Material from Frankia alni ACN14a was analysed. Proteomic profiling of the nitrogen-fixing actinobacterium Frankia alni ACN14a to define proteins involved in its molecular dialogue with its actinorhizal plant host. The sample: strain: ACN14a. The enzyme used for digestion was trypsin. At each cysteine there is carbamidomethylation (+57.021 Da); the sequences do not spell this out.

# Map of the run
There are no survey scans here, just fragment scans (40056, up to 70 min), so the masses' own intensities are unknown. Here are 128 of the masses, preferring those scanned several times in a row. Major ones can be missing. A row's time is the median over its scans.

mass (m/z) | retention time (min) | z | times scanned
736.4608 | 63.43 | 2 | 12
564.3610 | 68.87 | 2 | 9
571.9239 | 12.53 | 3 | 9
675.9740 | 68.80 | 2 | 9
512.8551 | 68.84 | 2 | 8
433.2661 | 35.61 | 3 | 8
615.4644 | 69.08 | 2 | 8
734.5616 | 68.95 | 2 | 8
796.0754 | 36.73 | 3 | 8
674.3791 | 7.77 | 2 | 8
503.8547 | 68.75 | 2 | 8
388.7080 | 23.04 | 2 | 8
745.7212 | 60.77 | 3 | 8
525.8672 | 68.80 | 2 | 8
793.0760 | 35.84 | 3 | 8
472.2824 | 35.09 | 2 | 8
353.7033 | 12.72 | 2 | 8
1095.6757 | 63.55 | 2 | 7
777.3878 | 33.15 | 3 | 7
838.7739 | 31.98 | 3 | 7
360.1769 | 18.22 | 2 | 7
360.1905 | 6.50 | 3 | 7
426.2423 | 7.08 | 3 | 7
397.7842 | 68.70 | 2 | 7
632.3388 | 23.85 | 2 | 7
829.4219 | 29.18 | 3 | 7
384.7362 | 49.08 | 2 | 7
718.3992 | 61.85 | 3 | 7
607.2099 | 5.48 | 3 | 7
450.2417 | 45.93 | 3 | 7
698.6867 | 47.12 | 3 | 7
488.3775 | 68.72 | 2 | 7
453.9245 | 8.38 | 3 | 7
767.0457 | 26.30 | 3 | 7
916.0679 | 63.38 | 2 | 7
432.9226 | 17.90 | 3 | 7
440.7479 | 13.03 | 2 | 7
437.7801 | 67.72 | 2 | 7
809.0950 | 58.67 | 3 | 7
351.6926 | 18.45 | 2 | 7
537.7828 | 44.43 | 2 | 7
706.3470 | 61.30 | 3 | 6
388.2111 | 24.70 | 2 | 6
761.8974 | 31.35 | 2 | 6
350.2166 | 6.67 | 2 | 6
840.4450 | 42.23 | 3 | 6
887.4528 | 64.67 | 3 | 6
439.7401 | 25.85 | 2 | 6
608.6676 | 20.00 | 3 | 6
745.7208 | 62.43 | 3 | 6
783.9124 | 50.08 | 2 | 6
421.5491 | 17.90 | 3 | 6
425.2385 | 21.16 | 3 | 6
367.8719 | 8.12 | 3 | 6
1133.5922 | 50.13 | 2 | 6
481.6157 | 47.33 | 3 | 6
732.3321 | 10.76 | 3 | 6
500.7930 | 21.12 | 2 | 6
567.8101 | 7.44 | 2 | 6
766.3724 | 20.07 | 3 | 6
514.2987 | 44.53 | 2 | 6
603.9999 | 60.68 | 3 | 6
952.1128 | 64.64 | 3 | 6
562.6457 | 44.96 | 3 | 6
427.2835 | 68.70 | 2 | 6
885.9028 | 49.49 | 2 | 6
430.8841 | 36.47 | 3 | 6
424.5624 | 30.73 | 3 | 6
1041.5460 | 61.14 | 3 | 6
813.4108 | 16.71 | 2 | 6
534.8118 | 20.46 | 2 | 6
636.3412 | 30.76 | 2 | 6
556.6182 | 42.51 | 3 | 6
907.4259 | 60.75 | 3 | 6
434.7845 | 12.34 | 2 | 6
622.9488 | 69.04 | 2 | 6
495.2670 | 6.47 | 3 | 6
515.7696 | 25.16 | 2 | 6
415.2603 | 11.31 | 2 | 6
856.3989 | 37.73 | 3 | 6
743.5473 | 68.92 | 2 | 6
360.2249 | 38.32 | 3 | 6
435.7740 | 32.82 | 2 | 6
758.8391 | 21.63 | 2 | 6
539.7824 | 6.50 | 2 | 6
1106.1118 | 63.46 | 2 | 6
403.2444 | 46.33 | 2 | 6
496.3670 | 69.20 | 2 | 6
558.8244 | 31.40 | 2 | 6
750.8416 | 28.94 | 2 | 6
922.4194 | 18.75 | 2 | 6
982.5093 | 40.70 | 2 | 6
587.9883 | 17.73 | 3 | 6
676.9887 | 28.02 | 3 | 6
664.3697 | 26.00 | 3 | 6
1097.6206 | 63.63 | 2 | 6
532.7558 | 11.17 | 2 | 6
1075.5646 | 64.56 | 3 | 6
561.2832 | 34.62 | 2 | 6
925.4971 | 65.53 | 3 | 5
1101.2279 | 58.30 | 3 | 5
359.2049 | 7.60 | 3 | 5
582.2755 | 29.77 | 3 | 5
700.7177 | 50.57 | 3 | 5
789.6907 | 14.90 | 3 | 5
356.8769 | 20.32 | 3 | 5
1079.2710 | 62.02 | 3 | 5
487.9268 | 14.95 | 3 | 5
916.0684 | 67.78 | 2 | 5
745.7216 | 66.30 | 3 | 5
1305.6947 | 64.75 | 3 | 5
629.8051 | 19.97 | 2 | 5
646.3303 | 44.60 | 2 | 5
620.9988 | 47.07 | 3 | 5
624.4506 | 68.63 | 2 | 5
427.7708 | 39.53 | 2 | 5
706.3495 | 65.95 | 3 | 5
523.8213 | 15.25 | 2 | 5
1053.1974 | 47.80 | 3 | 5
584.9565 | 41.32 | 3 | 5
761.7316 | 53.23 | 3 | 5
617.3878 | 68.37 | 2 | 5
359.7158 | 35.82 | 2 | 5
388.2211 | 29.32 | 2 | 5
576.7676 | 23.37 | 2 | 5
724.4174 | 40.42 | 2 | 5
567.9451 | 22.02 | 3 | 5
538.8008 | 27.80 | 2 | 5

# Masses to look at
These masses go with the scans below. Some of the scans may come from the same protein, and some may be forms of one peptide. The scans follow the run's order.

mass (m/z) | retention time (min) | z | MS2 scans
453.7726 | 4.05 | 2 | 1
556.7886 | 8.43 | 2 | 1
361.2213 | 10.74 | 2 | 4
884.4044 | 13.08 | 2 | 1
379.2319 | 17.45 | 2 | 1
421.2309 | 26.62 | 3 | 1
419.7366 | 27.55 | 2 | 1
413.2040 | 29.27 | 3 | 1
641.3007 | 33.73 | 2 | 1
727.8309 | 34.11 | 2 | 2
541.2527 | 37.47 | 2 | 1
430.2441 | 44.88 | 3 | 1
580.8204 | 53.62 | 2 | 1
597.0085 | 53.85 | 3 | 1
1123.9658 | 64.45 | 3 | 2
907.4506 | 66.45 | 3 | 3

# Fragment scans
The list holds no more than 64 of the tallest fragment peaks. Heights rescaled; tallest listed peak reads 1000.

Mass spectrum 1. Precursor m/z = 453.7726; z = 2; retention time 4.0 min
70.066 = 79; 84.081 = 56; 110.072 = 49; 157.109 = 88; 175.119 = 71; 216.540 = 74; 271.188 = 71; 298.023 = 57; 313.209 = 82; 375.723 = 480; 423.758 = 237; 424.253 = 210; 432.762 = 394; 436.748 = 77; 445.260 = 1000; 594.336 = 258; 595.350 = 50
Possible sequences:
  RRPPGAPR | 0.90
From: Transmembrane protein (FRAAL1404, Q0RQW0)
Fragment annotation:
70.066 = 79 imm(P); 84.081 = 56 n/a; 110.072 = 49 n/a; 157.109 = 88 y1-H2O; 175.119 = 71 y1; 216.540 = 74 n/a; 271.188 = 71 n/a; 298.023 = 57 n/a; 313.209 = 82 b2; 375.723 = 480 y7++; 423.758 = 237 n/a; 424.253 = 210 n/a; 432.762 = 394 n/a; 436.748 = 77 n/a; 445.260 = 1000 p-NH3++; 594.336 = 258 y6; 595.350 = 50 n/a

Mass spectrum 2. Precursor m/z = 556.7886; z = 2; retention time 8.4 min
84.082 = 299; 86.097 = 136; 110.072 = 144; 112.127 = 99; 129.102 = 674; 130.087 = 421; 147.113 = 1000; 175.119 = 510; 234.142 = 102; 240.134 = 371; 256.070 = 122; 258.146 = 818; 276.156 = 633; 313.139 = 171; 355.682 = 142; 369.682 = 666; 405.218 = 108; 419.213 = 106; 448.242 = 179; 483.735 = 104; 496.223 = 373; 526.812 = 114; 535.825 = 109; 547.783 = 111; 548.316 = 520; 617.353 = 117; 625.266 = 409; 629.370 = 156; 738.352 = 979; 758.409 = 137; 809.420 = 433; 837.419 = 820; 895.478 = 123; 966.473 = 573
Possible sequences:
  SRHDELVEK | 0.99
From: Aldehyde dehydrogenase (FRAAL4114, Q0RIB4)
Fragment annotation:
84.082 = 299 imm(K-NH3); 86.097 = 136 imm(L/I); 110.072 = 144 imm(H); 112.127 = 99 n/a; 129.102 = 674 y1-H2O; 130.087 = 421 y1-NH3; 147.113 = 1000 y1; 175.119 = 510 n/a; 234.142 = 102 n/a; 240.134 = 371 n/a; 256.070 = 122 n/a; 258.146 = 818 y2-H2O; 276.156 = 633 y2; 313.139 = 171 b5++; 355.682 = 142 n/a; 369.682 = 666 b6++; 405.218 = 108 n/a; 419.213 = 106 b7++; 448.242 = 179 n/a; 483.735 = 104 b8++; 496.223 = 373 b4; 526.812 = 114 n/a; 535.825 = 109 n/a; 547.783 = 111 p-H2O++; 548.316 = 520 n/a; 617.353 = 117 y5; 625.266 = 409 b5; 629.370 = 156 n/a; 738.352 = 979 b6; 758.409 = 137 n/a; 809.420 = 433 a7; 837.419 = 820 b7; 895.478 = 123 n/a; 966.473 = 573 b8

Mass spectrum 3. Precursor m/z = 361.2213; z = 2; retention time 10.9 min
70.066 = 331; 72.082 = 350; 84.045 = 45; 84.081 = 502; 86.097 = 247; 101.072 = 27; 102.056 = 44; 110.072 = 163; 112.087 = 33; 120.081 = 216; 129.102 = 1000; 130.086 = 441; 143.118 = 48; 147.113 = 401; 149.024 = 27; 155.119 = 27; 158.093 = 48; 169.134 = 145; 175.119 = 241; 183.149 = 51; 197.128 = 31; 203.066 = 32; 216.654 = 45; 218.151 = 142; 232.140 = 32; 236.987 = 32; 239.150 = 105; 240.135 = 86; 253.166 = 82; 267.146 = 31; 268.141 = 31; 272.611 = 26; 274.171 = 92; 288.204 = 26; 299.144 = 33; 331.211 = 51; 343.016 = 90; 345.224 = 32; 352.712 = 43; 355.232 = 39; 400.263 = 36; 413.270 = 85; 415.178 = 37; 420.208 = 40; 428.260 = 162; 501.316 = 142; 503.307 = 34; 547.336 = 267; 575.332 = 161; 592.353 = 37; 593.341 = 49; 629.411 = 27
Possible sequences: no confident match

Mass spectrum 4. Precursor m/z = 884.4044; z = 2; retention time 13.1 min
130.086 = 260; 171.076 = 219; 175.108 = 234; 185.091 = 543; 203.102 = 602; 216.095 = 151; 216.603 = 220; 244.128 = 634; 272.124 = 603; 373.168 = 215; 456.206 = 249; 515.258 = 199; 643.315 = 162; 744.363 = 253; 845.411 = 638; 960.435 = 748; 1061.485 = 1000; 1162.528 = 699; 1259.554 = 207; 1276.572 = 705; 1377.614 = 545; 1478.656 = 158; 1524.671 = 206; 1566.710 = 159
Possible sequences:
  TTSTTNTTDTTQRDPAG | 0.99
From: Transmembrane protein (FRAAL1404, Q0RQW0)
Fragment annotation:
130.086 = 260 n/a; 171.076 = 219 n/a; 175.108 = 234 a2; 185.091 = 543 b2-H2O; 203.102 = 602 b2; 216.095 = 151 n/a; 216.603 = 220 n/a; 244.128 = 634 y3; 272.124 = 603 b3-H2O; 373.168 = 215 b4-H2O; 456.206 = 249 n/a; 515.258 = 199 y5; 643.315 = 162 y6; 744.363 = 253 y7; 845.411 = 638 y8; 960.435 = 748 y9; 1061.485 = 1000 y10; 1162.528 = 699 y11; 1259.554 = 207 y12-NH3; 1276.572 = 705 y12; 1377.614 = 545 y13; 1478.656 = 158 y14; 1524.671 = 206 b14; 1566.710 = 159 n/a

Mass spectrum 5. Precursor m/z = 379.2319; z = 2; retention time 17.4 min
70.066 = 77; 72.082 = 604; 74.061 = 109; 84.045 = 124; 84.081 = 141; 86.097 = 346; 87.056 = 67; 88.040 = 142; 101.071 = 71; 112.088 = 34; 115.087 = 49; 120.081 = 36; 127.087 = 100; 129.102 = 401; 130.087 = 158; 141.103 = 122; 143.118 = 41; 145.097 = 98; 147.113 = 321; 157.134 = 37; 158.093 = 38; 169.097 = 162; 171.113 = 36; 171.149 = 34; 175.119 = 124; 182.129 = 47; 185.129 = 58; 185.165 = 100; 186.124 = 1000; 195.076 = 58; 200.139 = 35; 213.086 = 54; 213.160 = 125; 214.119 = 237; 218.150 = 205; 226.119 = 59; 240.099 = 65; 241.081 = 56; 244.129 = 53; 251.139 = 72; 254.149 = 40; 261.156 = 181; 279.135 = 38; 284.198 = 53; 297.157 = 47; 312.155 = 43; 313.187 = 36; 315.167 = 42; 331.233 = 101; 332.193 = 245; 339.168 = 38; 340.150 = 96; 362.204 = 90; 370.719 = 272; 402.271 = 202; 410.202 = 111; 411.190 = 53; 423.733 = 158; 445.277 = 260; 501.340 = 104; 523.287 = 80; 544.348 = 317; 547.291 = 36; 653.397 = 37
Possible sequences:
  NVVLANK | 0.99
From: Chaperonin GroEL 3 (groEL3, Q0RBS5)
Fragment annotation:
70.066 = 77 n/a; 72.082 = 604 imm(V); 74.061 = 109 n/a; 84.045 = 124 n/a; 84.081 = 141 imm(K-NH3); 86.097 = 346 imm(L/I); 87.056 = 67 a1; 88.040 = 142 n/a; 101.071 = 71 n/a; 112.088 = 34 n/a; 115.087 = 49 n/a; 120.081 = 36 n/a; 127.087 = 100 n/a; 129.102 = 401 y1-H2O; 130.087 = 158 y1-NH3; 141.103 = 122 n/a; 143.118 = 41 n/a; 145.097 = 98 n/a; 147.113 = 321 y1; 157.134 = 37 internal LA-CO; 158.093 = 38 n/a; 169.097 = 162 n/a; 171.113 = 36 n/a; 171.149 = 34 n/a; 175.119 = 124 n/a; 182.129 = 47 n/a; 185.129 = 58 internal LA; 185.165 = 100 internal VL-CO; 186.124 = 1000 a2; 195.076 = 58 n/a; 200.139 = 35 n/a; 213.086 = 54 n/a; 213.160 = 125 internal VL; 214.119 = 237 b2; 218.150 = 205 n/a; 226.119 = 59 n/a; 240.099 = 65 n/a; 241.081 = 56 n/a; 244.129 = 53 y2-NH3; 251.139 = 72 n/a; 254.149 = 40 n/a; 261.156 = 181 y2; 279.135 = 38 n/a; 284.198 = 53 internal VLA; 297.157 = 47 n/a; 312.155 = 43 n/a; 313.187 = 36 b3; 315.167 = 42 y3-NH3; 331.233 = 101 n/a; 332.193 = 245 y3; 339.168 = 38 n/a; 340.150 = 96 n/a; 362.204 = 90 n/a; 370.719 = 272 p-NH3++; 402.271 = 202 n/a; 410.202 = 111 n/a; 411.190 = 53 n/a; 423.733 = 158 n/a; 445.277 = 260 y4; 501.340 = 104 n/a; 523.287 = 80 n/a; 544.348 = 317 y5; 547.291 = 36 n/a; 653.397 = 37 n/a

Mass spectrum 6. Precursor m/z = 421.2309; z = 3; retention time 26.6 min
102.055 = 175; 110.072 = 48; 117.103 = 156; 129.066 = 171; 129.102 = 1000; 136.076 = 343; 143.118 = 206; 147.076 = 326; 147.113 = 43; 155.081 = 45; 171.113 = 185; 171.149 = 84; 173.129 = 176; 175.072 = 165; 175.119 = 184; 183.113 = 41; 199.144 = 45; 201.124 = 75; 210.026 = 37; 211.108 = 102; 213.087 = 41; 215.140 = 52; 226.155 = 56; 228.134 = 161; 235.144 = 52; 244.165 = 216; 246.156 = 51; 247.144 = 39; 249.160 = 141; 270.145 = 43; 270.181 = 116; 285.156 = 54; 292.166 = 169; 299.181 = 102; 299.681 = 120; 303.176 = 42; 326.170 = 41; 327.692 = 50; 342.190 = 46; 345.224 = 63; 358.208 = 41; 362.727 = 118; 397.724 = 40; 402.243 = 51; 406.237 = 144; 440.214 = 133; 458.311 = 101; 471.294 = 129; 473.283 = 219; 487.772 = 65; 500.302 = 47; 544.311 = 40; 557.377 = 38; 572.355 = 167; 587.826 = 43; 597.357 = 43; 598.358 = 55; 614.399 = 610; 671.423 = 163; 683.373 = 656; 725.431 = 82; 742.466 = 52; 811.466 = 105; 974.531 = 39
Possible sequences:
  SSLYKPDLNPK | 0.99
From: GH26 domain-containing protein (FRAAL1792, Q0RPT5)
Fragment annotation:
102.055 = 175 n/a; 110.072 = 48 n/a; 117.103 = 156 n/a; 129.066 = 171 n/a; 129.102 = 1000 y1-H2O; 136.076 = 343 imm(Y); 143.118 = 206 n/a; 147.076 = 326 a2; 147.113 = 43 y1; 155.081 = 45 n/a; 171.113 = 185 n/a; 171.149 = 84 n/a; 173.129 = 176 n/a; 175.072 = 165 b2; 175.119 = 184 n/a; 183.113 = 41 n/a; 199.144 = 45 n/a; 201.124 = 75 n/a; 210.026 = 37 n/a; 211.108 = 102 n/a; 213.087 = 41 n/a; 215.140 = 52 n/a; 226.155 = 56 y2-H2O; 228.134 = 161 n/a; 235.144 = 52 n/a; 244.165 = 216 y2; 246.156 = 51 n/a; 247.144 = 39 n/a; 249.160 = 141 n/a; 270.145 = 43 b3-H2O; 270.181 = 116 n/a; 285.156 = 54 n/a; 292.166 = 169 n/a; 299.181 = 102 n/a; 299.681 = 120 n/a; 303.176 = 42 n/a; 326.170 = 41 internal PDL; 327.692 = 50 n/a; 342.190 = 46 y6++; 345.224 = 63 n/a; 358.208 = 41 y3; 362.727 = 118 n/a; 397.724 = 40 y7-NH3++; 402.243 = 51 n/a; 406.237 = 144 y7++; 440.214 = 133 internal PDLN; 458.311 = 101 n/a; 471.294 = 129 y4; 473.283 = 219 n/a; 487.772 = 65 y8++; 500.302 = 47 n/a; 544.311 = 40 y9++; 557.377 = 38 n/a; 572.355 = 167 n/a; 587.826 = 43 y10++; 597.357 = 43 n/a; 598.358 = 55 n/a; 614.399 = 610 n/a; 671.423 = 163 n/a; 683.373 = 656 y6; 725.431 = 82 n/a; 742.466 = 52 n/a; 811.466 = 105 y7; 974.531 = 39 y8

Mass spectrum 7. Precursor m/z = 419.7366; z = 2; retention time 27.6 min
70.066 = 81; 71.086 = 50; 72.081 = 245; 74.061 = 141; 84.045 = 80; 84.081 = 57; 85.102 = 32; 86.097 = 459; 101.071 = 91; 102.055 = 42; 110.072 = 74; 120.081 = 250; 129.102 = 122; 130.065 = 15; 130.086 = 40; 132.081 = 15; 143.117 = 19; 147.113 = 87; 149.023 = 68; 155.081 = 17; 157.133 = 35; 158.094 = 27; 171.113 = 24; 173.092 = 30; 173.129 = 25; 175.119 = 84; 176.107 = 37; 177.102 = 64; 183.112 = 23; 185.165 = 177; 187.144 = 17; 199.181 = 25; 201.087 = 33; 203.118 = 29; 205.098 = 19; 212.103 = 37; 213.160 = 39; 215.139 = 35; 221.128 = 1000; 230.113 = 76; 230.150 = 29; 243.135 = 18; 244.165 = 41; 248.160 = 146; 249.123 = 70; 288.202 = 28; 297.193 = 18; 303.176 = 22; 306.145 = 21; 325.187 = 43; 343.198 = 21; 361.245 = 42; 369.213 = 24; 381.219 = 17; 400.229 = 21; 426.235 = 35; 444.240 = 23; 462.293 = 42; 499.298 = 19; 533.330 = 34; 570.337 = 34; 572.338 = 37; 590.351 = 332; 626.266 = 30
Possible sequences:
  TFGATLTK | 0.99
From: GH26 domain-containing protein (FRAAL1792, Q0RPT5)
Fragment annotation:
70.066 = 81 n/a; 71.086 = 50 n/a; 72.081 = 245 n/a; 74.061 = 141 a1; 84.045 = 80 n/a; 84.081 = 57 imm(K-NH3); 85.102 = 32 n/a; 86.097 = 459 imm(L/I); 101.071 = 91 n/a; 102.055 = 42 n/a; 110.072 = 74 n/a; 120.081 = 250 imm(F); 129.102 = 122 y1-H2O; 130.065 = 15 n/a; 130.086 = 40 y1-NH3; 132.081 = 15 n/a; 143.117 = 19 n/a; 147.113 = 87 y1; 149.023 = 68 n/a; 155.081 = 17 internal AT-H2O; 157.133 = 35 n/a; 158.094 = 27 n/a; 171.113 = 24 n/a; 173.092 = 30 internal AT; 173.129 = 25 n/a; 175.119 = 84 n/a; 176.107 = 37 n/a; 177.102 = 64 internal FG-CO; 183.112 = 23 n/a; 185.165 = 177 n/a; 187.144 = 17 internal TL-CO; 199.181 = 25 n/a; 201.087 = 33 n/a; 203.118 = 29 n/a; 205.098 = 19 internal FG; 212.103 = 37 internal GAT-H2O; 213.160 = 39 n/a; 215.139 = 35 internal TL; 221.128 = 1000 a2; 230.113 = 76 internal GAT; 230.150 = 29 y2-H2O; 243.135 = 18 n/a; 244.165 = 41 n/a; 248.160 = 146 y2; 249.123 = 70 b2; 288.202 = 28 n/a; 297.193 = 18 n/a; 303.176 = 22 n/a; 306.145 = 21 b3; 325.187 = 43 n/a; 343.198 = 21 internal GATL; 361.245 = 42 y3; 369.213 = 24 y7++; 381.219 = 17 n/a; 400.229 = 21 n/a; 426.235 = 35 n/a; 444.240 = 23 n/a; 462.293 = 42 y4; 499.298 = 19 n/a; 533.330 = 34 y5; 570.337 = 34 n/a; 572.338 = 37 y6-H2O; 590.351 = 332 y6; 626.266 = 30 n/a

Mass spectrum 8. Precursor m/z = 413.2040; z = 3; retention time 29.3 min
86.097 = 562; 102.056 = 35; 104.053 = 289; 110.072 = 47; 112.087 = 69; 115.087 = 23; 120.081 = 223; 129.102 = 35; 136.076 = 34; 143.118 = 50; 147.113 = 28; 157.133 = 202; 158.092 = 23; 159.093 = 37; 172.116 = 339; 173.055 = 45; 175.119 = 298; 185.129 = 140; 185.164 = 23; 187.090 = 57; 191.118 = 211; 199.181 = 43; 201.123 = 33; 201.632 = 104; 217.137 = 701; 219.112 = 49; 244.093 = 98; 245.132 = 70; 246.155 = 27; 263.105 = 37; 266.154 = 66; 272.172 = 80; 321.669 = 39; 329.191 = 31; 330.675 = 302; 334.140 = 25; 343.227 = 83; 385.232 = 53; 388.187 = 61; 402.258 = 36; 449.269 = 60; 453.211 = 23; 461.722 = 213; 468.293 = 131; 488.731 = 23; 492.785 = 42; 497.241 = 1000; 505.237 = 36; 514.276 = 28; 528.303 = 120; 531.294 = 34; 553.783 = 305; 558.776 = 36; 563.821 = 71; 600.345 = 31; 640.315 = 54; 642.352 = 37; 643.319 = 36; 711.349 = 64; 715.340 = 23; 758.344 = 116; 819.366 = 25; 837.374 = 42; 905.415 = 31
Possible sequences:
  MIAFDEEARR | 0.99
From: Chaperonin GroEL 3 (groEL3, Q0RBS5) (or a close relative)
Fragment annotation:
86.097 = 562 imm(L/I); 102.056 = 35 imm(E); 104.053 = 289 imm(M); 110.072 = 47 n/a; 112.087 = 69 imm(R-NH3); 115.087 = 23 n/a; 120.081 = 223 imm(F); 129.102 = 35 n/a; 136.076 = 34 n/a; 143.118 = 50 n/a; 147.113 = 28 n/a; 157.133 = 202 internal IA-CO; 158.092 = 23 y1-NH3; 159.093 = 37 n/a; 172.116 = 339 n/a; 173.055 = 45 n/a; 175.119 = 298 y1; 185.129 = 140 internal IA; 185.164 = 23 n/a; 187.090 = 57 n/a; 191.118 = 211 internal AF-CO; 199.181 = 43 n/a; 201.123 = 33 n/a; 201.632 = 104 y3++; 217.137 = 701 a2; 219.112 = 49 internal AF; 244.093 = 98 n/a; 245.132 = 70 b2; 246.155 = 27 n/a; 263.105 = 37 internal FD; 266.154 = 66 y4++; 272.172 = 80 n/a; 321.669 = 39 y5-H2O++; 329.191 = 31 n/a; 330.675 = 302 y5++; 334.140 = 25 internal AFD; 343.227 = 83 n/a; 385.232 = 53 y3-NH3; 388.187 = 61 y6++; 402.258 = 36 y3; 449.269 = 60 n/a; 453.211 = 23 y7-NH3++; 461.722 = 213 y7++; 468.293 = 131 n/a; 488.731 = 23 y8-NH3++; 492.785 = 42 n/a; 497.241 = 1000 y8++; 505.237 = 36 n/a; 514.276 = 28 y4-NH3; 528.303 = 120 n/a; 531.294 = 34 y4; 553.783 = 305 y9++; 558.776 = 36 n/a; 563.821 = 71 n/a; 600.345 = 31 n/a; 640.315 = 54 n/a; 642.352 = 37 n/a; 643.319 = 36 y5-NH3; 711.349 = 64 n/a; 715.340 = 23 n/a; 758.344 = 116 y6-NH3; 819.366 = 25 n/a; 837.374 = 42 n/a; 905.415 = 31 y7-NH3

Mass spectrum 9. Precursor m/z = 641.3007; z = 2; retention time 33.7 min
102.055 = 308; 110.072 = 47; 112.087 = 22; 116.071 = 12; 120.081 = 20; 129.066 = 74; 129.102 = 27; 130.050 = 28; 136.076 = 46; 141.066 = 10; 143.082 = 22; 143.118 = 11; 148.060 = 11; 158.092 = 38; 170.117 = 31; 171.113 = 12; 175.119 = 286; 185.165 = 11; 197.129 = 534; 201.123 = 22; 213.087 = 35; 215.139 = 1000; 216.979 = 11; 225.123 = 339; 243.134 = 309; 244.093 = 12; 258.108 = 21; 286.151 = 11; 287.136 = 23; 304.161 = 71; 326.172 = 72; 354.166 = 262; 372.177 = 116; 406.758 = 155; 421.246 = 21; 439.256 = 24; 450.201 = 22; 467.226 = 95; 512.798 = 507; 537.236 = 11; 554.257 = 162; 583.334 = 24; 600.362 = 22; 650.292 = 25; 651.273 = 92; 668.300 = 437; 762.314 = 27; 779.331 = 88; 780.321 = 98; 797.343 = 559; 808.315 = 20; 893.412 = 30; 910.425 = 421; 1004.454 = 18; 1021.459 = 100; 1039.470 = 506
Possible sequences:
  EIELENSYER | 0.99
From: Chaperonin GroEL 3 (groEL3, Q0RBS5)
Fragment annotation:
102.055 = 308 a1; 110.072 = 47 n/a; 112.087 = 22 imm(R-NH3); 116.071 = 12 n/a; 120.081 = 20 n/a; 129.066 = 74 n/a; 129.102 = 27 n/a; 130.050 = 28 n/a; 136.076 = 46 imm(Y); 141.066 = 10 n/a; 143.082 = 22 n/a; 143.118 = 11 n/a; 148.060 = 11 n/a; 158.092 = 38 y1-NH3; 170.117 = 31 n/a; 171.113 = 12 n/a; 175.119 = 286 y1; 185.165 = 11 n/a; 197.129 = 534 n/a; 201.123 = 22 n/a; 213.087 = 35 n/a; 215.139 = 1000 a2; 216.979 = 11 n/a; 225.123 = 339 b2-H2O; 243.134 = 309 b2; 244.093 = 12 internal EN; 258.108 = 21 n/a; 286.151 = 11 y2-H2O; 287.136 = 23 y2-NH3; 304.161 = 71 y2; 326.172 = 72 n/a; 354.166 = 262 b3-H2O; 372.177 = 116 b3; 406.758 = 155 n/a; 421.246 = 21 n/a; 439.256 = 24 n/a; 450.201 = 22 y3-NH3; 467.226 = 95 y3; 512.798 = 507 n/a; 537.236 = 11 y4-NH3; 554.257 = 162 y4; 583.334 = 24 n/a; 600.362 = 22 n/a; 650.292 = 25 y5-H2O; 651.273 = 92 y5-NH3; 668.300 = 437 y5; 762.314 = 27 n/a; 779.331 = 88 y6-H2O; 780.321 = 98 y6-NH3; 797.343 = 559 y6; 808.315 = 20 n/a; 893.412 = 30 n/a; 910.425 = 421 y7; 1004.454 = 18 n/a; 1021.459 = 100 y8-H2O; 1039.470 = 506 y8

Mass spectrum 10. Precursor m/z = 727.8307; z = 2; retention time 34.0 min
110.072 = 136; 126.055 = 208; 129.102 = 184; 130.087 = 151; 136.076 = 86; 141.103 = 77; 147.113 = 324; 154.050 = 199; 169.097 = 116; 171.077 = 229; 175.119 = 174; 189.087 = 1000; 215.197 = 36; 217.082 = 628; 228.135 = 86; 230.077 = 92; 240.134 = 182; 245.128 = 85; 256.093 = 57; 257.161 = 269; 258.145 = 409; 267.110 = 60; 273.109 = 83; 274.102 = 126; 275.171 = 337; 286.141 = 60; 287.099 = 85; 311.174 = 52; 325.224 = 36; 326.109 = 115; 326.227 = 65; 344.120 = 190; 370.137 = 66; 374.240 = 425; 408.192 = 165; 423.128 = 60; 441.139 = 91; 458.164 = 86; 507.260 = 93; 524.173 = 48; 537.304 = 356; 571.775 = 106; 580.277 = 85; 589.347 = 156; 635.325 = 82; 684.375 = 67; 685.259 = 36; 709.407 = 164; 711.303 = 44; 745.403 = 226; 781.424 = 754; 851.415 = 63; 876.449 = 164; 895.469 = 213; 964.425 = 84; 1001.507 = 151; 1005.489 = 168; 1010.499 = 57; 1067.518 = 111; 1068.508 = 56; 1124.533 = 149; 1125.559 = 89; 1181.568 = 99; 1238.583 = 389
Possible sequences:
  SEGGGGDNPFYVQK | 0.99
From: GH26 domain-containing protein (FRAAL1792, Q0RPT5)
Fragment annotation:
110.072 = 136 n/a; 126.055 = 208 n/a; 129.102 = 184 y1-H2O; 130.087 = 151 y1-NH3; 136.076 = 86 imm(Y); 141.103 = 77 n/a; 147.113 = 324 y1; 154.050 = 199 n/a; 169.097 = 116 n/a; 171.077 = 229 n/a; 175.119 = 174 n/a; 189.087 = 1000 a2; 215.197 = 36 n/a; 217.082 = 628 b2; 228.135 = 86 internal VQ; 230.077 = 92 internal DN; 240.134 = 182 n/a; 245.128 = 85 internal PF; 256.093 = 57 b3-H2O; 257.161 = 269 y2-H2O; 258.145 = 409 y2-NH3; 267.110 = 60 n/a; 273.109 = 83 n/a; 274.102 = 126 b3; 275.171 = 337 y2; 286.141 = 60 n/a; 287.099 = 85 internal GDN; 311.174 = 52 n/a; 325.224 = 36 n/a; 326.109 = 115 n/a; 326.227 = 65 n/a; 344.120 = 190 internal GGDN; 370.137 = 66 b5-H2O; 374.240 = 425 y3; 408.192 = 165 internal PFY; 423.128 = 60 n/a; 441.139 = 91 n/a; 458.164 = 86 n/a; 507.260 = 93 internal PFYV; 524.173 = 48 n/a; 537.304 = 356 y4; 571.775 = 106 n/a; 580.277 = 85 n/a; 589.347 = 156 n/a; 635.325 = 82 n/a; 684.375 = 67 y5; 685.259 = 36 n/a; 709.407 = 164 n/a; 711.303 = 44 n/a; 745.403 = 226 n/a; 781.424 = 754 y6; 851.415 = 63 n/a; 876.449 = 164 n/a; 895.469 = 213 y7; 964.425 = 84 n/a; 1001.507 = 151 n/a; 1005.489 = 168 n/a; 1010.499 = 57 y8; 1067.518 = 111 y9; 1068.508 = 56 n/a; 1124.533 = 149 y10; 1125.559 = 89 n/a; 1181.568 = 99 y11; 1238.583 = 389 y12
Another precursor seems to contribute: LAEHEMPGLMATR, 2+, precursor 728.36. Ions: y1 at 175.119 | b5 at 580.277 | y7 at 745.403 | y8 at 876.449 | y9 at 1005.489

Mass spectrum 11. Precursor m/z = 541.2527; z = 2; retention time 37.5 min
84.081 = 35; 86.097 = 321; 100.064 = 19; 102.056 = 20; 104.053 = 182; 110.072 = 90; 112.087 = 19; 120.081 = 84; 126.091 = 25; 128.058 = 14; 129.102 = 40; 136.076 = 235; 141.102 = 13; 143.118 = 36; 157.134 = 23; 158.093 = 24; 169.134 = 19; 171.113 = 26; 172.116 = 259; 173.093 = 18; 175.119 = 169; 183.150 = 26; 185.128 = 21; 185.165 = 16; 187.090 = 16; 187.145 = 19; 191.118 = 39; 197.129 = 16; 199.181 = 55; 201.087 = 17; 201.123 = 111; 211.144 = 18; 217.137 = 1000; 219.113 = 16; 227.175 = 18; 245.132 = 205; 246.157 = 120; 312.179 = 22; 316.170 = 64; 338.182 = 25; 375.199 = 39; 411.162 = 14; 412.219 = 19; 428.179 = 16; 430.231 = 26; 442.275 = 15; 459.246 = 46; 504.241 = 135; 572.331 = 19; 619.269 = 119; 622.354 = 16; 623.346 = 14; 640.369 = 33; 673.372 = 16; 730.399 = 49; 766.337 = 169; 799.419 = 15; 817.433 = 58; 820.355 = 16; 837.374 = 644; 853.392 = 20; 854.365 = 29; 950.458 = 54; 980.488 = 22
Against scan 8, the neutral mass is about 156.10 Da lighter. The peaks in common include scan 8's b2 and y1. Moved by the same mass: that scan's y3 to 246.157 (y2 here), y4 to 375.199 (y3 here).
Possible sequences:
  MIAFDEEAR | 0.99
From: Chaperonin GroEL 3 (groEL3, Q0RBS5) (or a close relative)
Fragment annotation:
84.081 = 35 n/a; 86.097 = 321 imm(L/I); 100.064 = 19 n/a; 102.056 = 20 imm(E); 104.053 = 182 imm(M); 110.072 = 90 n/a; 112.087 = 19 imm(R-NH3); 120.081 = 84 imm(F); 126.091 = 25 n/a; 128.058 = 14 n/a; 129.102 = 40 n/a; 136.076 = 235 n/a; 141.102 = 13 n/a; 143.118 = 36 n/a; 157.134 = 23 internal IA-CO; 158.093 = 24 y1-NH3; 169.134 = 19 n/a; 171.113 = 26 n/a; 172.116 = 259 n/a; 173.093 = 18 internal EA-CO; 175.119 = 169 y1; 183.150 = 26 n/a; 185.128 = 21 internal IA; 185.165 = 16 n/a; 187.090 = 16 n/a; 187.145 = 19 n/a; 191.118 = 39 internal AF-CO; 197.129 = 16 n/a; 199.181 = 55 n/a; 201.087 = 17 internal EA; 201.123 = 111 n/a; 211.144 = 18 n/a; 217.137 = 1000 a2; 219.113 = 16 internal AF; 227.175 = 18 n/a; 245.132 = 205 b2; 246.157 = 120 y2; 312.179 = 22 n/a; 316.170 = 64 b3; 338.182 = 25 n/a; 375.199 = 39 y3; 411.162 = 14 n/a; 412.219 = 19 n/a; 428.179 = 16 n/a; 430.231 = 26 n/a; 442.275 = 15 n/a; 459.246 = 46 n/a; 504.241 = 135 y4; 572.331 = 19 n/a; 619.269 = 119 y5; 622.354 = 16 n/a; 623.346 = 14 n/a; 640.369 = 33 n/a; 673.372 = 16 n/a; 730.399 = 49 n/a; 766.337 = 169 y6; 799.419 = 15 n/a; 817.433 = 58 n/a; 820.355 = 16 y7-NH3; 837.374 = 644 y7; 853.392 = 20 n/a; 854.365 = 29 n/a; 950.458 = 54 y8; 980.488 = 22 n/a

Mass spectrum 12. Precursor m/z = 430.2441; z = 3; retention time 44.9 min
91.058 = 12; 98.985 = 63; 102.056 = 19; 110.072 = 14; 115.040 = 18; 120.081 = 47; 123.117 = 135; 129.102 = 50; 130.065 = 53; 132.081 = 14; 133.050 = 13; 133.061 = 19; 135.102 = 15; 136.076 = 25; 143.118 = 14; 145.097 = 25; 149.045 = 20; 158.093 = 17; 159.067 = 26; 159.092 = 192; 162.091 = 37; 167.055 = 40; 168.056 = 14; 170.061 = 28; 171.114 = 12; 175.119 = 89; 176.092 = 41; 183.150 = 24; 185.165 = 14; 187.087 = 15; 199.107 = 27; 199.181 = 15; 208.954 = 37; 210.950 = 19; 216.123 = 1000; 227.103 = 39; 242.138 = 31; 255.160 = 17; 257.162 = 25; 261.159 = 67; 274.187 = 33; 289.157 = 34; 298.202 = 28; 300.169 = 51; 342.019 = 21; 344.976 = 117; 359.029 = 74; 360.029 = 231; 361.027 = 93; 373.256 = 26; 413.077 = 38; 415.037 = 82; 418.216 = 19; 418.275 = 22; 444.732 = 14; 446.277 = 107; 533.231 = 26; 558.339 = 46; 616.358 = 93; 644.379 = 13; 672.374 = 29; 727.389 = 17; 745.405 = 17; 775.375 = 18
Possible sequences:
  KFAVPEWGVVR selected as M+1 | 0.99
From: GH26 domain-containing protein (FRAAL1792, Q0RPT5)
Fragment annotation:
91.058 = 12 n/a; 98.985 = 63 n/a; 102.056 = 19 imm(E); 110.072 = 14 n/a; 115.040 = 18 n/a; 120.081 = 47 imm(F); 123.117 = 135 n/a; 129.102 = 50 n/a; 130.065 = 53 n/a; 132.081 = 14 n/a; 133.050 = 13 n/a; 133.061 = 19 n/a; 135.102 = 15 n/a; 136.076 = 25 n/a; 143.118 = 14 n/a; 145.097 = 25 n/a; 149.045 = 20 n/a; 158.093 = 17 y1-NH3; 159.067 = 26 n/a; 159.092 = 192 imm(W); 162.091 = 37 n/a; 167.055 = 40 n/a; 168.056 = 14 n/a; 170.061 = 28 n/a; 171.114 = 12 n/a; 175.119 = 89 y1; 176.092 = 41 n/a; 183.150 = 24 n/a; 185.165 = 14 n/a; 187.087 = 15 n/a; 199.107 = 27 n/a; 199.181 = 15 n/a; 208.954 = 37 n/a; 210.950 = 19 n/a; 216.123 = 1000 n/a; 227.103 = 39 n/a; 242.138 = 31 n/a; 255.160 = 17 n/a; 257.162 = 25 y2-NH3; 261.159 = 67 n/a; 274.187 = 33 y2; 289.157 = 34 n/a; 298.202 = 28 n/a; 300.169 = 51 y5-NH3++; 342.019 = 21 n/a; 344.976 = 117 n/a; 359.029 = 74 n/a; 360.029 = 231 n/a; 361.027 = 93 n/a; 373.256 = 26 y3; 413.077 = 38 n/a; 415.037 = 82 n/a; 418.216 = 19 n/a; 418.275 = 22 n/a; 444.732 = 14 n/a; 446.277 = 107 b4; 533.231 = 26 n/a; 558.339 = 46 n/a; 616.358 = 93 y5; 644.379 = 13 a6; 672.374 = 29 b6; 727.389 = 17 y6-H2O; 745.405 = 17 y6; 775.375 = 18 n/a

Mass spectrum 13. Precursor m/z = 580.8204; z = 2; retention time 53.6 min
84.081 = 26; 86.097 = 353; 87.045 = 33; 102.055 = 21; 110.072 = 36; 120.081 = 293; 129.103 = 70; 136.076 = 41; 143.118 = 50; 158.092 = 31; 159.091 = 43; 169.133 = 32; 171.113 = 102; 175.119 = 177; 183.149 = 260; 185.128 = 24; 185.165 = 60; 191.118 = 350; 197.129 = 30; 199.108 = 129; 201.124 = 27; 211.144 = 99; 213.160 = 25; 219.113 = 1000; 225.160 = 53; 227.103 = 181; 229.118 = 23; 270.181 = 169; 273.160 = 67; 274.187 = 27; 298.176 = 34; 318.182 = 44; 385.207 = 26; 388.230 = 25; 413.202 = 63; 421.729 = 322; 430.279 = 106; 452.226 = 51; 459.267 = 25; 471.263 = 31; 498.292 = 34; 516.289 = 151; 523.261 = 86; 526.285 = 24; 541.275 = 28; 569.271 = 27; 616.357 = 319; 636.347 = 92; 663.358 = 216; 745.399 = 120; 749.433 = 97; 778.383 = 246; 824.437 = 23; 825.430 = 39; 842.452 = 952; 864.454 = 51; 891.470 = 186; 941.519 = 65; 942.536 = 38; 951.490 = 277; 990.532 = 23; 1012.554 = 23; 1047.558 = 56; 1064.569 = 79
Possible sequences:
  FAVPEWGVVR selected as M+1 | 0.99
From: GH26 domain-containing protein (FRAAL1792, Q0RPT5)
Fragment annotation:
84.081 = 26 n/a; 86.097 = 353 n/a; 87.045 = 33 n/a; 102.055 = 21 imm(E); 110.072 = 36 n/a; 120.081 = 293 imm(F); 129.103 = 70 n/a; 136.076 = 41 n/a; 143.118 = 50 internal AV-CO; 158.092 = 31 y1-NH3; 159.091 = 43 imm(W); 169.133 = 32 internal VP-CO; 171.113 = 102 internal AV; 175.119 = 177 y1; 183.149 = 260 n/a; 185.128 = 24 n/a; 185.165 = 60 n/a; 191.118 = 350 a2; 197.129 = 30 internal VP; 199.108 = 129 internal PE-CO; 201.124 = 27 n/a; 211.144 = 99 n/a; 213.160 = 25 n/a; 219.113 = 1000 b2; 225.160 = 53 n/a; 227.103 = 181 internal PE; 229.118 = 23 n/a; 270.181 = 169 n/a; 273.160 = 67 n/a; 274.187 = 27 y2; 298.176 = 34 n/a; 318.182 = 44 b3; 385.207 = 26 n/a; 388.230 = 25 n/a; 413.202 = 63 n/a; 421.729 = 322 y7++; 430.279 = 106 y4; 452.226 = 51 n/a; 459.267 = 25 n/a; 471.263 = 31 y8++; 498.292 = 34 n/a; 516.289 = 151 n/a; 523.261 = 86 n/a; 526.285 = 24 n/a; 541.275 = 28 n/a; 569.271 = 27 internal PEWGV; 616.357 = 319 y5; 636.347 = 92 n/a; 663.358 = 216 n/a; 745.399 = 120 y6; 749.433 = 97 n/a; 778.383 = 246 n/a; 824.437 = 23 y7-H2O; 825.430 = 39 y7-NH3; 842.452 = 952 y7; 864.454 = 51 n/a; 891.470 = 186 n/a; 941.519 = 65 y8; 942.536 = 38 n/a; 951.490 = 277 n/a; 990.532 = 23 n/a; 1012.554 = 23 y9; 1047.558 = 56 n/a; 1064.569 = 79 n/a

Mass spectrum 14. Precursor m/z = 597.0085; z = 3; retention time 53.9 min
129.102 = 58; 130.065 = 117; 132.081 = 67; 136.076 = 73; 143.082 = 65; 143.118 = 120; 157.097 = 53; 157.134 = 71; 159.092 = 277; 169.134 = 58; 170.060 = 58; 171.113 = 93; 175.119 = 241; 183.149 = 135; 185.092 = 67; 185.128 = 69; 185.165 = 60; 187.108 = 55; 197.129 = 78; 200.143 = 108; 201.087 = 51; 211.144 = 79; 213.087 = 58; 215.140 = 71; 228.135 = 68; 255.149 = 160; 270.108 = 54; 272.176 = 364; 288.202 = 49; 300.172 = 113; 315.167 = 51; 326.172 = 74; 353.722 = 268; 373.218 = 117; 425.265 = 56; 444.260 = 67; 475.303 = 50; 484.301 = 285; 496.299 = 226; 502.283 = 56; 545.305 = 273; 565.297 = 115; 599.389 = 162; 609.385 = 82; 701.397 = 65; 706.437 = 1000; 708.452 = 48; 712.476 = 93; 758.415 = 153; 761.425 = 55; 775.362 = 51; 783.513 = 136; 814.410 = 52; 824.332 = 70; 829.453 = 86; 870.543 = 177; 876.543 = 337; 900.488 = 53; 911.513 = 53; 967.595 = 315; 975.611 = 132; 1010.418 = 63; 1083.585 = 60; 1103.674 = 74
Possible sequences:
  WLAESVQVGIPIAHLR | 0.99
From: Aldehyde dehydrogenase (FRAAL4114, Q0RIB4)
Fragment annotation:
129.102 = 58 internal VG-CO; 130.065 = 117 n/a; 132.081 = 67 n/a; 136.076 = 73 n/a; 143.082 = 65 n/a; 143.118 = 120 internal GI-CO; 157.097 = 53 internal VG; 157.134 = 71 internal LA-CO; 159.092 = 277 imm(W); 169.134 = 58 n/a; 170.060 = 58 n/a; 171.113 = 93 internal GI; 175.119 = 241 y1; 183.149 = 135 internal IP-CO; 185.092 = 67 n/a; 185.128 = 69 internal LA; 185.165 = 60 n/a; 187.108 = 55 internal SV; 197.129 = 78 n/a; 200.143 = 108 n/a; 201.087 = 51 internal AE; 211.144 = 79 internal IP; 213.087 = 58 n/a; 215.140 = 71 n/a; 228.135 = 68 internal VQ; 255.149 = 160 n/a; 270.108 = 54 n/a; 272.176 = 364 a2; 288.202 = 49 y2; 300.172 = 113 b2; 315.167 = 51 internal SVQ; 326.172 = 74 n/a; 353.722 = 268 y6++; 373.218 = 117 n/a; 425.265 = 56 y3; 444.260 = 67 n/a; 475.303 = 50 n/a; 484.301 = 285 n/a; 496.299 = 226 y4; 502.283 = 56 n/a; 545.305 = 273 n/a; 565.297 = 115 n/a; 599.389 = 162 n/a; 609.385 = 82 y5; 701.397 = 65 y13-NH3++; 706.437 = 1000 y6; 708.452 = 48 n/a; 712.476 = 93 n/a; 758.415 = 153 n/a; 761.425 = 55 n/a; 775.362 = 51 n/a; 783.513 = 136 n/a; 814.410 = 52 b7; 824.332 = 70 n/a; 829.453 = 86 n/a; 870.543 = 177 n/a; 876.543 = 337 y8; 900.488 = 53 n/a; 911.513 = 53 n/a; 967.595 = 315 n/a; 975.611 = 132 y9; 1010.418 = 63 n/a; 1083.585 = 60 b10; 1103.674 = 74 y10

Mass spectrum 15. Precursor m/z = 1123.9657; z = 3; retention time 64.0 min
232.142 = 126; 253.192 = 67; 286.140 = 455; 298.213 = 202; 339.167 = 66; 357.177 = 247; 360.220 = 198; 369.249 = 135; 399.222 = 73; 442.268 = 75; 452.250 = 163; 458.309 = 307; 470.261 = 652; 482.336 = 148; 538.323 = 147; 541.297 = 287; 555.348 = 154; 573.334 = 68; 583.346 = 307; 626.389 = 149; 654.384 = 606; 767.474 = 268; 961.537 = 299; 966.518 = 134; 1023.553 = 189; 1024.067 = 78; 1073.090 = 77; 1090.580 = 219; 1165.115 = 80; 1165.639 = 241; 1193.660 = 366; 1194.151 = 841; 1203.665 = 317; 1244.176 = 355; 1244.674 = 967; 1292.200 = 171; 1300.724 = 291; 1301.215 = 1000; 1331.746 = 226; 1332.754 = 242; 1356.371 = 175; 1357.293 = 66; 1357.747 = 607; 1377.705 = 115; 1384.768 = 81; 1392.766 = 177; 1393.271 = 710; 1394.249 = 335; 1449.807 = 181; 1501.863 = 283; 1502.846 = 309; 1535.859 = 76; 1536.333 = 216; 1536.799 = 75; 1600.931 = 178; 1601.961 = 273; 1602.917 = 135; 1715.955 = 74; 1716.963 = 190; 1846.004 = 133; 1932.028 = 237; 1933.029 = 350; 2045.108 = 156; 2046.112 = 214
Possible sequences: no peptide assigned
Part of the spectrum fits: AILGDIAILTGGQVISEDVGLKLESTSLDLLGR, 3+, precursor 1122.96. Ions: y2 at 232.142 | b3 at 298.213 | y4 at 458.309 | b5 at 470.261 | y5 at 573.334 | b6 at 583.346 | b7 at 654.384 | y9 at 961.537 | y10 at 1090.580 | y11 at 1203.665 | y12 at 1331.746 | y14 at 1501.863 | y15 at 1600.931 | y16 at 1715.955 | y18 at 1932.028 | y19 at 2045.108

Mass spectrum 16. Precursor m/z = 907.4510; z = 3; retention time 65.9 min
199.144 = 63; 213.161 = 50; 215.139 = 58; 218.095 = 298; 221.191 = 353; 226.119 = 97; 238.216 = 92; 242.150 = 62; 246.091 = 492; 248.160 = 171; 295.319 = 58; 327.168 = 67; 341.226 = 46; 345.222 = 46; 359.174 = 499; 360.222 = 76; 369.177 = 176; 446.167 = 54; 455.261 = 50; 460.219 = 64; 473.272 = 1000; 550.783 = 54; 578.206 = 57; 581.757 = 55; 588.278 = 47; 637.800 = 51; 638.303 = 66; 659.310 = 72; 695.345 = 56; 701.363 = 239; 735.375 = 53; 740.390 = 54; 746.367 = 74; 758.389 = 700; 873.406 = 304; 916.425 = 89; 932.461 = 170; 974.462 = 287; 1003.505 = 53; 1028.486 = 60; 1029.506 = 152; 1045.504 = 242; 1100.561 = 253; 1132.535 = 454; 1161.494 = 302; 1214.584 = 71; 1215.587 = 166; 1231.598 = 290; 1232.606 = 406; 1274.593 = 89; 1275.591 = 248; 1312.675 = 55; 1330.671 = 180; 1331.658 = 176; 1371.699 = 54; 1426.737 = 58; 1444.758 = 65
Possible sequences: none found
Part of the spectrum fits: NMITGAAQMDGAILVVSATDGPMPQTK, 3+, precursor 906.44. Ions: b2 at 246.091 | y2 at 248.160 | b3 at 359.174 | b4 at 460.219 | y4 at 473.272 | b6 at 588.278 | y6 at 701.363 | y7 at 758.389 | y9 at 974.462 | y10 at 1045.504 | y11 at 1132.535 | y12 at 1231.598 | b13 at 1274.593 | y13 at 1330.671

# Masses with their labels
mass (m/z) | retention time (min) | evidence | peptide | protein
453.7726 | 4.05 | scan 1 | RRPPGAPR | Transmembrane protein (Q0RQW0)
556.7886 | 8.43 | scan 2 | SRHDELVEK | Aldehyde dehydrogenase (Q0RIB4)
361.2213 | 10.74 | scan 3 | unknown | -
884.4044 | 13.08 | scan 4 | TTSTTNTTDTTQRDPAG | Transmembrane protein (Q0RQW0)
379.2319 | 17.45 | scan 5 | NVVLANK | groEL3
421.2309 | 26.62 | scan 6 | SSLYKPDLNPK | GH26 domain-containing protein (Q0RPT5)
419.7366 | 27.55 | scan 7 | TFGATLTK | GH26 domain-containing protein (Q0RPT5)
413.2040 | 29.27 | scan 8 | MIAFDEEARR | groEL3 (or a close relative)
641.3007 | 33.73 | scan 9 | EIELENSYER | groEL3
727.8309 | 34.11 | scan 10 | SEGGGGDNPFYVQK | GH26 domain-containing protein (Q0RPT5)
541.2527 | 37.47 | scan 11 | MIAFDEEAR | groEL3 (or a close relative)
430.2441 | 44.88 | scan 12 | KFAVPEWGVVR selected as M+1 | GH26 domain-containing protein (Q0RPT5)
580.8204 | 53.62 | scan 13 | FAVPEWGVVR selected as M+1 | GH26 domain-containing protein (Q0RPT5)
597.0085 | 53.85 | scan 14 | WLAESVQVGIPIAHLR | Aldehyde dehydrogenase (Q0RIB4)
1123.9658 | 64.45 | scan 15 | unknown | -
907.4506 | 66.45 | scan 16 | unknown | -

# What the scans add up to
- Scans 1 and 4: 2 peptides of Transmembrane protein (FRAAL1404, Q0RQW0). These scans cover residues 267-291 of its 302 residues.
- Scans 2 and 14: 2 peptides of Aldehyde dehydrogenase (FRAAL4114, Q0RIB4). These scans cover residues 119-134 and 320-328 of its 507 residues.
- Scans 5, 8, 9 and 11: 4 peptides of Chaperonin GroEL 3 (groEL3, Q0RBS5). These scans cover residues 4-13, 36-42 and 58-67 of its 542 residues. 2 of the peptides could also come from a close relative.
- Scans 6, 7, 10, 12 and 13: 5 peptides of GH26 domain-containing protein (FRAAL1792, Q0RPT5). These scans cover residues 127-134, 254-278 and 306-316 of its 333 residues.